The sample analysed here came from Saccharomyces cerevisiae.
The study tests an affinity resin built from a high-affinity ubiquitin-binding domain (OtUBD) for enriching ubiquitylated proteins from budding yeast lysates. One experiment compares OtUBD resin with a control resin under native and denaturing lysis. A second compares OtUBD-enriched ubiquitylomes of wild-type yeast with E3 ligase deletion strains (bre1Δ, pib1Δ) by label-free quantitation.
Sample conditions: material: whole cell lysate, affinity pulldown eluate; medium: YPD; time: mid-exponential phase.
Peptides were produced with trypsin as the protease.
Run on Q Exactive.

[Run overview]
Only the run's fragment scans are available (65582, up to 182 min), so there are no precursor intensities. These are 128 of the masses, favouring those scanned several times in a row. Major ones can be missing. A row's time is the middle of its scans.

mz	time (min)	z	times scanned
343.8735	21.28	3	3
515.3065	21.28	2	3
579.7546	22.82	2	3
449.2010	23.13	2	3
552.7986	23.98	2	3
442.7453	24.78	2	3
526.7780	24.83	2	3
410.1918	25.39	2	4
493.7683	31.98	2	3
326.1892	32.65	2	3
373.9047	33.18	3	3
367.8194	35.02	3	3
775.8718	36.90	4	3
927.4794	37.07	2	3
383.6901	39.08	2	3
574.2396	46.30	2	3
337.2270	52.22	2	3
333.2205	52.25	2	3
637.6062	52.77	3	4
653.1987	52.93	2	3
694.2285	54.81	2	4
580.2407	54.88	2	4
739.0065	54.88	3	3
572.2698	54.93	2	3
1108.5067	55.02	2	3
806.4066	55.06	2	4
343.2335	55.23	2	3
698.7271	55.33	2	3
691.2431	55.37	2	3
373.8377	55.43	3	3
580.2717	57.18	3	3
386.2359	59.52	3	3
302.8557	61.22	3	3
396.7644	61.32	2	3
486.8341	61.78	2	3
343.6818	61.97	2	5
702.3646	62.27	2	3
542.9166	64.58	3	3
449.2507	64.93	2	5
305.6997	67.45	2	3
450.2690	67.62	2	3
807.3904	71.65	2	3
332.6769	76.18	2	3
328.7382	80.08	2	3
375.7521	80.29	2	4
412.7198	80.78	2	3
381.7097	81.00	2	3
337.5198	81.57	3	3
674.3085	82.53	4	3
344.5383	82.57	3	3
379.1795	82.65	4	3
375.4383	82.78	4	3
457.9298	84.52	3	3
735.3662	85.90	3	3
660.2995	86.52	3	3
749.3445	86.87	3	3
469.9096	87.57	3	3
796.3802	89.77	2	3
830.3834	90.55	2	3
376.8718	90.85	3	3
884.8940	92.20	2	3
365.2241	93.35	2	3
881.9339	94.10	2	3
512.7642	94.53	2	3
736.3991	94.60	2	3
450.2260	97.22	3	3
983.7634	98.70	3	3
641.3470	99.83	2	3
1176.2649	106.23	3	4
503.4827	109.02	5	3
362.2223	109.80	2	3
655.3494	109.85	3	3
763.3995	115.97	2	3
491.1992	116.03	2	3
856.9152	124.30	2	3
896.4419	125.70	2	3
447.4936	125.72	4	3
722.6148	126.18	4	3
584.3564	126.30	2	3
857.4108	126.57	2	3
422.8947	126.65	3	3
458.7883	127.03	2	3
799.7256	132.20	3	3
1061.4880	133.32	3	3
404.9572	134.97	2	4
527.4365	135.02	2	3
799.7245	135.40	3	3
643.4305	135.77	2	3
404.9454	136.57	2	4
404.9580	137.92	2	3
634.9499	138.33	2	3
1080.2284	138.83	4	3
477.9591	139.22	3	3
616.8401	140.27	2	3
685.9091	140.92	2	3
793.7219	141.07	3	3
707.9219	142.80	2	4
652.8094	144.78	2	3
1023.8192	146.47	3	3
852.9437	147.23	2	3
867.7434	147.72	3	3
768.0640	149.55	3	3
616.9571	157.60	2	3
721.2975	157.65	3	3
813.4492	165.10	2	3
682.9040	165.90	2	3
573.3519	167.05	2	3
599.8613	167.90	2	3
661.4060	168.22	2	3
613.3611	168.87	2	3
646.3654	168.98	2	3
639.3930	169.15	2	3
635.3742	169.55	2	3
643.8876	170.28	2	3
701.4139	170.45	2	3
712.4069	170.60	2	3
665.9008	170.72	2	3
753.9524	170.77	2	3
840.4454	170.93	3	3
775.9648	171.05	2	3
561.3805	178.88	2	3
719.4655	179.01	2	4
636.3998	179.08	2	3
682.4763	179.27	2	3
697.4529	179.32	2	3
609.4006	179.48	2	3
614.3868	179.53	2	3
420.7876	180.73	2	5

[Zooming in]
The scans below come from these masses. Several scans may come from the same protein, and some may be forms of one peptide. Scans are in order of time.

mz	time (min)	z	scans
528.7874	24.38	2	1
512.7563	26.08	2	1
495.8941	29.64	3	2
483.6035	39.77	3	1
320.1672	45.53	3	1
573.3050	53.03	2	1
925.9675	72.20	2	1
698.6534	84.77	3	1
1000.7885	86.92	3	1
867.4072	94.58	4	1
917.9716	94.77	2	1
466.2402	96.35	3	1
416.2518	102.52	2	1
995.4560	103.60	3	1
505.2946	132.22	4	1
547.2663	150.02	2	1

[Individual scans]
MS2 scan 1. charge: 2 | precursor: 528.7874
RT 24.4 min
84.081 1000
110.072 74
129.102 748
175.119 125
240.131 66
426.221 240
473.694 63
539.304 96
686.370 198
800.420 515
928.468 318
Interpretation: KQNFIHNR, near certain, 99%
From: Suppressor of yeast profilin deletion (SYP1, P25623)
Peak annotations: 175.119 = y(1), 426.221 = y(3), 539.304 = y(4), 686.370 = y(5), 800.420 = y(6), 928.468 = y(7), 240.131 = b(2)-NH3, 84.081 = Imm-K-NH3, 110.072 = Imm-H

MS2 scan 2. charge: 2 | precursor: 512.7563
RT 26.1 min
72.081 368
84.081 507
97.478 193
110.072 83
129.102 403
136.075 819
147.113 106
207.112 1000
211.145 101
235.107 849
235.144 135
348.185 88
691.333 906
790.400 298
Interpretation: AYVGANTNSK, very likely, 90%
From: Regulatory protein ADR1 (ADR1, P07248)
Peak annotations: 147.113 = y(1), 348.185 = y(3), 691.333 = y(7), 790.400 = y(8), 235.107 = b(2), 129.102 = y(1)-H2O, 207.112 = a(2), 72.081 = Imm-V, 84.081 = Imm-K-NH3, 136.075 = Imm-Y

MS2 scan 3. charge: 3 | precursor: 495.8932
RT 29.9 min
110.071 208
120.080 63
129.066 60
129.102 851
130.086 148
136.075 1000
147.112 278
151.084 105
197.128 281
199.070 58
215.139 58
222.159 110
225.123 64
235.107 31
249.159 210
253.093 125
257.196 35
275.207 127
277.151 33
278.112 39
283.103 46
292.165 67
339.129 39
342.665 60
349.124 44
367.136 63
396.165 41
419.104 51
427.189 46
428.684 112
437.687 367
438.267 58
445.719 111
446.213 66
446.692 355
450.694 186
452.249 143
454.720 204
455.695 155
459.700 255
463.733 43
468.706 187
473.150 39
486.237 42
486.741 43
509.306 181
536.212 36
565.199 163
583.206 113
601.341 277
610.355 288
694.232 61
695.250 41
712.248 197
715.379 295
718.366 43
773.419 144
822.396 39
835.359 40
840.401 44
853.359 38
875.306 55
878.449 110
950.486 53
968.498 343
Interpretation: HDNESEYTAYKK via the M+1 peak, near certain, 99%
From: Zinc-regulated protein 8 (ZRG8, P40021)
Peak annotations: 147.112 = y(1), 275.207 = y(2), 438.267 = y(3), 509.306 = y(4), 610.355 = y(5), 773.419 = y(6), 253.093 = b(2), 367.136 = b(3), 583.206 = b(5), 712.248 = b(6), 875.306 = b(7), 129.102 = y(1)-H2O, 130.086 = y(1)-NH3, 257.196 = y(2)-H2O, 486.237 = y(8)-H2O++, 486.741 = y(8)-NH3++, 349.124 = b(3)-H2O, 565.199 = b(5)-H2O, 283.103 = b(5)-H2O++, 694.232 = b(6)-H2O, 110.071 = Imm-H, 136.075 = Imm-Y

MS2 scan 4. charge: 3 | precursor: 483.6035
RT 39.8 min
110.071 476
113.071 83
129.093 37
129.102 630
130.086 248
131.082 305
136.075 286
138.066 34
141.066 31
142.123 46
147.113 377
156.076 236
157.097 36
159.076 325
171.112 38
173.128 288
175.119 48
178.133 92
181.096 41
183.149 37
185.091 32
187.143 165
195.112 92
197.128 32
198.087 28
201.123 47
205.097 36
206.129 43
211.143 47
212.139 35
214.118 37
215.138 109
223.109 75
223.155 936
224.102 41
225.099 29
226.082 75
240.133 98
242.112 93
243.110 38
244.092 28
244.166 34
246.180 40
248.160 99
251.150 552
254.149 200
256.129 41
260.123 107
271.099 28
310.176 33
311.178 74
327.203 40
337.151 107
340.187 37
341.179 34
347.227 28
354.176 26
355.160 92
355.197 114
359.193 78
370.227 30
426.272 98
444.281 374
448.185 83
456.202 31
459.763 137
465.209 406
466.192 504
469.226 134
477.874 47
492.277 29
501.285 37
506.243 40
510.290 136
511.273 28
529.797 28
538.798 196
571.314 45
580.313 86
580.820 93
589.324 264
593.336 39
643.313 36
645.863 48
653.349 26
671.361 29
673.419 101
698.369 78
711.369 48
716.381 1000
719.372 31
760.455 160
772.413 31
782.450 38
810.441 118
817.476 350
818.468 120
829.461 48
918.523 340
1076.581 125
Interpretation: ASLTGTTGSTKPTVK, near certain, 99%
From: Zinc-regulated protein 8 (ZRG8, P40021)
Peak annotations: 147.113 = y(1), 246.180 = y(2), 347.227 = y(3), 444.281 = y(4), 673.419 = y(6), 760.455 = y(7), 817.476 = y(8), 918.523 = y(9), 459.763 = y(9)++, 510.290 = y(10)++, 1076.581 = y(11), 538.798 = y(11)++, 589.324 = y(12)++, 645.863 = y(13)++, 159.076 = b(2), 129.102 = y(1)-H2O, 130.086 = y(1)-NH3, 426.272 = y(4)-H2O, 501.285 = y(10)-H2O++, 529.797 = y(11)-H2O++, 580.313 = y(12)-H2O++, 141.066 = b(2)-H2O, 254.149 = b(3)-H2O, 355.197 = b(4)-H2O, 131.082 = a(2), 244.166 = a(3), 242.112 = internal TGT-H2O, 260.123 = internal TGT, 327.203 = internal TKP, 359.193 = internal SLTG, 580.820 = y(12)-H2O++ M+1

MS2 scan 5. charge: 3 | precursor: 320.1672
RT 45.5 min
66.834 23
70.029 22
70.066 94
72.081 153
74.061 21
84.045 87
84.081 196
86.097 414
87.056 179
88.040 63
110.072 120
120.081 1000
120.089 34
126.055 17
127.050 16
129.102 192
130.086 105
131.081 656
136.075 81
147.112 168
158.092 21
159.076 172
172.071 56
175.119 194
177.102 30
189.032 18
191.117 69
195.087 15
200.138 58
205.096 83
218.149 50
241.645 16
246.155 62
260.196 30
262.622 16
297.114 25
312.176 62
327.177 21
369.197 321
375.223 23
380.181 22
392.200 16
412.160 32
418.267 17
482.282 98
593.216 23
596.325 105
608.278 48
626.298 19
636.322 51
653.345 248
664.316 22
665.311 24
Interpretation: SAFGNIGHR, near certain, 99%
From: Suppressor of yeast profilin deletion (SYP1, P25623)
Peak annotations: 175.119 = y(1), 312.176 = y(2), 369.197 = y(3), 482.282 = y(4), 241.645 = y(4)++, 596.325 = y(5), 653.345 = y(6), 327.177 = y(6)++, 159.076 = b(2), 158.092 = y(1)-NH3, 636.322 = y(6)-NH3, 392.200 = y(7)-NH3++, 131.081 = a(2), 172.071 = internal GN, 177.102 = internal FG-CO, 195.087 = internal GH, 205.096 = internal FG, 86.097 = Imm-L/I, 87.056 = Imm-N, 110.072 = Imm-H, 120.081 = Imm-F

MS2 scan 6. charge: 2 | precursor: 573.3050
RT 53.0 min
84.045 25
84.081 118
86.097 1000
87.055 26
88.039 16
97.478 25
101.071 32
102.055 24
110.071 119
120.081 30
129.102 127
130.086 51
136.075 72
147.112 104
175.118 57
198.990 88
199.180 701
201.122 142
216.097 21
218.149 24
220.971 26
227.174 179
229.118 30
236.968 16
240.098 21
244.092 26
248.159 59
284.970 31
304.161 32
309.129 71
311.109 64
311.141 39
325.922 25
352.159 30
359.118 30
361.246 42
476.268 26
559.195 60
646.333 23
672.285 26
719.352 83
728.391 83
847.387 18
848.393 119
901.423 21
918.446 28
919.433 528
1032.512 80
Interpretation: IIAENEDITK, near certain, 99%
From: Suppressor of yeast profilin deletion (SYP1, P25623)
Peak annotations: 147.112 = y(1), 248.159 = y(2), 361.246 = y(3), 476.268 = y(4), 719.352 = y(6), 848.393 = y(7), 919.433 = y(8), 1032.512 = y(9), 227.174 = b(2), 129.102 = y(1)-H2O, 130.086 = y(1)-NH3, 901.423 = y(8)-H2O, 199.180 = a(2), 201.122 = internal DI-CO, 216.097 = internal EN-CO, 229.118 = internal DI, 244.092 = internal EN, 359.118 = internal NED, 84.045 = Imm-E-H2O, 84.081 = Imm-K-NH3, 86.097 = Imm-L/I, 87.055 = Imm-N, 88.039 = Imm-D, 102.055 = Imm-E

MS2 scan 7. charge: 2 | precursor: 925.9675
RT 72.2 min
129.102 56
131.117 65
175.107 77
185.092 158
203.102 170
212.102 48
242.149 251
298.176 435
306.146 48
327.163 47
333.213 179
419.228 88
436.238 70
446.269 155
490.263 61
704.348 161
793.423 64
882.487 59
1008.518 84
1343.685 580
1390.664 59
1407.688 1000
Interpretation: TTLQPNSTSQSM(ox)IGTLR, very likely, 90%
From: Manganese transporter SMF2 (SMF2, P38778)
Peak annotations: 446.269 = y(4), 793.423 = y(7), 1008.518 = y(9), 1407.688 = y(13), 704.348 = y(13)++, 203.102 = b(2), 1343.685 = y(13)-CH4SO, 1390.664 = y(13)-NH3, 185.092 = b(2)-H2O, 298.176 = b(3)-H2O, 175.107 = a(2), 212.102 = internal PN, 242.149 = internal LQ

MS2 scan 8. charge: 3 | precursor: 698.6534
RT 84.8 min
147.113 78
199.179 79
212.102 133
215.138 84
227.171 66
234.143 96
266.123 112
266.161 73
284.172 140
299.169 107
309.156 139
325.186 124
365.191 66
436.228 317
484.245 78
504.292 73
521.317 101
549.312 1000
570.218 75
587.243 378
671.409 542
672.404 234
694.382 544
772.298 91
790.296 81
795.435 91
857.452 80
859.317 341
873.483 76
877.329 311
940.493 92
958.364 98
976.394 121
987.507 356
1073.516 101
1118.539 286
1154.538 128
Interpretation: FSHDSSESVMDSNPNLLSK, very likely, 90%
From: Regulatory protein ADR1 (ADR1, P07248)
Peak annotations: 147.113 = y(1), 234.143 = y(2), 671.409 = y(6), 987.507 = y(9), 1118.539 = y(10), 790.296 = b(7), 877.329 = b(8), 976.394 = b(9), 772.298 = b(7)-H2O, 859.317 = b(8)-H2O, 325.186 = internal PNL

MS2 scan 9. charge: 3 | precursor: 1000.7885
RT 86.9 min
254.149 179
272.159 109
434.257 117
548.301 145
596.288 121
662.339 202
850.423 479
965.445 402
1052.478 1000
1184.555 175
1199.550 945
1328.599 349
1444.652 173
Interpretation: LASASSSLTHNDLM(ox)NNEFSDSTNNSSLK, very likely, 90%
From: Suppressor of yeast profilin deletion (SYP1, P25623)
Peak annotations: 434.257 = y(4), 548.301 = y(5), 662.339 = y(6), 850.423 = y(8), 965.445 = y(9), 1052.478 = y(10), 1199.550 = y(11), 1328.599 = y(12), 272.159 = b(3), 1184.555 = b(12), 1444.652 = b(14), 254.149 = b(3)-H2O

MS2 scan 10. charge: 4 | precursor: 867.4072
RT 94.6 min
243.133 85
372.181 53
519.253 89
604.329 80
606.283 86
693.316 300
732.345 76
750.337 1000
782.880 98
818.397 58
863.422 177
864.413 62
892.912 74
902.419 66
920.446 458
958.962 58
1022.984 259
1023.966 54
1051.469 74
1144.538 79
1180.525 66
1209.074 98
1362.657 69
Interpretation: TTDKKPVADRTEDDETIELEEMGIGSSSQER, very likely, 90%
From: Manganese transporter SMF2 (SMF2, P38778)
Peak annotations: 519.253 = y(4), 606.283 = y(5), 693.316 = y(6), 750.337 = y(7), 863.422 = y(8), 920.446 = y(9), 1180.525 = y(11), 1022.984 = b(18)++, 892.912 = b(16)-H2O++, 243.133 = internal IE

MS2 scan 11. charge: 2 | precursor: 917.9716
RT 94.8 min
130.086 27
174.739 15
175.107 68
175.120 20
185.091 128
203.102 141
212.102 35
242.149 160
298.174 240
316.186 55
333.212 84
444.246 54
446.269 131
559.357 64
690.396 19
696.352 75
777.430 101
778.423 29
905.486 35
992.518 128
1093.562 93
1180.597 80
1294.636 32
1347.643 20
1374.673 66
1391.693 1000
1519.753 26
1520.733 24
Compared with scan 7, the neutral mass is about 15.99 Da lighter. The peaks in common include that scan's b(2) and y(4). Moved by the same mass, divided by the ion's charge: scan 7's y(7) to 777.430, y(9) to 992.518, y(13) to 1391.693, y(13)++ to 696.352.
Interpretation: TTLQPNSTSQSMIGTLR, near certain, 99%
From: Manganese transporter SMF2 (SMF2, P38778)
Peak annotations: 175.120 = y(1), 446.269 = y(4), 559.357 = y(5), 690.396 = y(6), 777.430 = y(7), 905.486 = y(8), 992.518 = y(9), 1093.562 = y(10), 1180.597 = y(11), 1294.636 = y(12), 1391.693 = y(13), 696.352 = y(13)++, 1519.753 = y(14), 203.102 = b(2), 316.186 = b(3), 444.246 = b(4), 1374.673 = y(13)-NH3, 185.091 = b(2)-H2O, 298.174 = b(3)-H2O, 175.107 = a(2), 212.102 = internal PN, 242.149 = internal LQ

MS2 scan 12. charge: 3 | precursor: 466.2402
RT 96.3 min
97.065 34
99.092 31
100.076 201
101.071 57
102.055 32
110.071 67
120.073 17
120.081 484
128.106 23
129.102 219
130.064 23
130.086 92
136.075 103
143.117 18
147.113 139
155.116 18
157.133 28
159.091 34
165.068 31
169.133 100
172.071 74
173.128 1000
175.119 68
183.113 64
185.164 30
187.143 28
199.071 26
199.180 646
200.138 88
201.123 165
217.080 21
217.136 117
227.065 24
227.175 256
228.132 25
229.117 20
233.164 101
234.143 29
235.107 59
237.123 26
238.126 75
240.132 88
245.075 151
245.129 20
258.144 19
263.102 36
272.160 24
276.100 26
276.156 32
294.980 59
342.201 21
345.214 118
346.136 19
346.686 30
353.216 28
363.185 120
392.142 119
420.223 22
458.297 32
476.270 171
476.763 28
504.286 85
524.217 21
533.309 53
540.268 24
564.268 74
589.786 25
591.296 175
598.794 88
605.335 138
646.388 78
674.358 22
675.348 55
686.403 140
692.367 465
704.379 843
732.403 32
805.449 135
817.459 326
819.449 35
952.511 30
Interpretation: SLEDFLSTSNRK, near certain, 99%
From: Regulatory protein ADR1 (ADR1, P07248)
Peak annotations: 147.113 = y(1), 504.286 = y(4), 605.335 = y(5), 692.367 = y(6), 346.686 = y(6)++, 805.449 = y(7), 952.511 = y(8), 476.763 = y(8)++, 598.794 = y(10)++, 201.123 = b(2), 129.102 = y(1)-H2O, 130.086 = y(1)-NH3, 674.358 = y(6)-H2O, 589.786 = y(10)-H2O++, 183.113 = b(2)-H2O, 173.128 = a(2), 392.142 = internal EDF, 102.055 = Imm-E, 120.081 = Imm-F

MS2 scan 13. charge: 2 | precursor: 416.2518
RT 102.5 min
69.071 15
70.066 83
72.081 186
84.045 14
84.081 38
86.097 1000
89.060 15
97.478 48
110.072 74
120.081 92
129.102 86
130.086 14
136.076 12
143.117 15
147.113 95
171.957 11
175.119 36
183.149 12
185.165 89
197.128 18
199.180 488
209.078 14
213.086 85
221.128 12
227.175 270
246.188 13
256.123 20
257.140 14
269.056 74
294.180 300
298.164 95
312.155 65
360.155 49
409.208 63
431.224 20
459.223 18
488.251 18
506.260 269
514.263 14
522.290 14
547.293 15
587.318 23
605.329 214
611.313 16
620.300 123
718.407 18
Interpretation: LIVPDFK, near certain, 99%
From: Regulatory protein ADR1 (ADR1, P07248)
Peak annotations: 147.113 = y(1), 294.180 = y(2), 409.208 = y(3), 506.260 = y(4), 605.329 = y(5), 718.407 = y(6), 227.175 = b(2), 129.102 = y(1)-H2O, 130.086 = y(1)-NH3, 488.251 = y(4)-H2O, 587.318 = y(5)-H2O, 199.180 = a(2), 197.128 = internal VP, 213.086 = internal PD, 312.155 = internal VPD, 360.155 = internal PDF, 459.223 = internal VPDF, 70.066 = Imm-P, 72.081 = Imm-V, 84.081 = Imm-K-NH3, 86.097 = Imm-L/I, 120.081 = Imm-F

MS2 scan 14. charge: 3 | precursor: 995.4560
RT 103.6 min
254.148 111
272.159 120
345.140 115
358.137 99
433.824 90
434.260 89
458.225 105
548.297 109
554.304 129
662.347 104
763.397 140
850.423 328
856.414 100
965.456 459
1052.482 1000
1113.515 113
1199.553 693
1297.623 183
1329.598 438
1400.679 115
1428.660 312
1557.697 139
Relative to scan 9, the neutral mass is about 16.00 Da lighter. Recurring here: scan 9's b(3), y(4), y(5), y(6), y(8), y(9), y(10) and y(11). Moved by the same mass: scan 9's b(14) to 1428.660.
Interpretation: LASASSSLTHNDLMNNEFSDSTNNSSLK, very likely, 90%
From: Suppressor of yeast profilin deletion (SYP1, P25623)
Peak annotations: 434.260 = y(4), 548.297 = y(5), 662.347 = y(6), 763.397 = y(7), 850.423 = y(8), 965.456 = y(9), 1052.482 = y(10), 1199.553 = y(11), 272.159 = b(3), 1297.623 = b(13), 1428.660 = b(14), 254.148 = b(3)-H2O, 1400.679 = a(14), 358.137 = internal NNE

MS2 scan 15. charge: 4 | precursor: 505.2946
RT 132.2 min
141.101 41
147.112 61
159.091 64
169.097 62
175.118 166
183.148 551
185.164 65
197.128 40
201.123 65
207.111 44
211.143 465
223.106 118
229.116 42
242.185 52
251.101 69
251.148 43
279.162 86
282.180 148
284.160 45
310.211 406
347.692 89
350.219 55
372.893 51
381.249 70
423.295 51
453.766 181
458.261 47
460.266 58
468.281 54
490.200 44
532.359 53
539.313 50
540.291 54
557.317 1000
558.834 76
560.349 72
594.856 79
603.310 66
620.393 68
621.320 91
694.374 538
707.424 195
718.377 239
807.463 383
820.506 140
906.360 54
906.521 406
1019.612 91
Interpretation: YSIKEPIAPIVIHPVWR, near certain, 99%
From: Suppressor of yeast profilin deletion (SYP1, P25623)
Peak annotations: 175.118 = y(1), 460.266 = y(3), 557.317 = y(4), 279.162 = y(4)++, 694.374 = y(5), 347.692 = y(5)++, 807.463 = y(6), 906.521 = y(7), 453.766 = y(7)++, 1019.612 = y(8), 558.834 = y(9)++, 372.893 = y(9)+++, 251.101 = b(2), 621.320 = b(5), 718.377 = b(6), 540.291 = y(4)-NH3, 603.310 = b(5)-H2O, 223.106 = a(2), 141.101 = internal AP-CO, 169.097 = internal AP, 183.148 = internal PI-CO, 197.128 = internal PV, 201.123 = internal SI, 211.143 = internal PI, 242.185 = internal IK, 251.148 = internal IH, 282.180 = internal PIA, 310.211 = internal PIV, 350.219 = internal VIH, 381.249 = internal APIV, 423.295 = internal PIVI, 458.261 = internal SIKE, 468.281 = internal IKEP, 560.349 = internal PIVIH, 159.091 = Imm-W

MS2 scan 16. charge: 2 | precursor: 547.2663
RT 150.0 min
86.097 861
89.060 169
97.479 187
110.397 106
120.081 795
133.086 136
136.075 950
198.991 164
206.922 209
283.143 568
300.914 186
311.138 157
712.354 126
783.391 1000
Interpretation: YFAGFFWR, very likely, 90%
From: Mannosyltransferase KTR6 (KTR6, P54070)
Peak annotations: 712.354 = y(5), 783.391 = y(6), 311.138 = b(2), 283.143 = a(2), 120.081 = Imm-F, 136.075 = Imm-Y

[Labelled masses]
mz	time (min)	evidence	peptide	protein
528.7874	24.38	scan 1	KQNFIHNR	SYP1
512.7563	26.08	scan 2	AYVGANTNSK	ADR1
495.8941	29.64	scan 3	HDNESEYTAYKK via the M+1 peak	ZRG8
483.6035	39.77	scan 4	ASLTGTTGSTKPTVK	ZRG8
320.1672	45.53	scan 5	SAFGNIGHR	SYP1
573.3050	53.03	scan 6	IIAENEDITK	SYP1
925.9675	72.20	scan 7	TTLQPNSTSQSM(ox)IGTLR	SMF2
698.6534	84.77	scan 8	FSHDSSESVMDSNPNLLSK	ADR1
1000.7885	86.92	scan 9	LASASSSLTHNDLM(ox)NNEFSDSTNNSSLK	SYP1
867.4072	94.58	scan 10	TTDKKPVADRTEDDETIELEEMGIGSSSQER	SMF2
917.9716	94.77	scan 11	TTLQPNSTSQSMIGTLR	SMF2
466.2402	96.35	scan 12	SLEDFLSTSNRK	ADR1
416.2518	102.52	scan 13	LIVPDFK	ADR1
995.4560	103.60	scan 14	LASASSSLTHNDLMNNEFSDSTNNSSLK	SYP1
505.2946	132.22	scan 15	YSIKEPIAPIVIHPVWR	SYP1
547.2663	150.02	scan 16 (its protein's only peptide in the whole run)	YFAGFFWR	KTR6 (rests on one peptide)

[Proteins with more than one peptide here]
- Scans 1, 5, 6, 9, 14 and 15: 5 peptides of Suppressor of yeast profilin deletion (SYP1, P25623). These scans cover residues 60-69, 297-333, 531-538 and 701-717 of its 870 residues.
- Scans 2, 8, 12 and 13: 4 peptides of Regulatory protein ADR1 (ADR1, P07248). These scans cover residues 329-338, 382-388, 536-547 and 609-627 of its 1323 residues.
- Scans 3 and 4: 2 peptides of Zinc-regulated protein 8 (ZRG8, P40021). These scans cover residues 139-150 and 688-702 of its 1076 residues.
- Scans 7, 10 and 11: 2 peptides of Manganese transporter SMF2 (SMF2, P38778). These scans cover residues 39-55 and 471-501 of its 549 residues.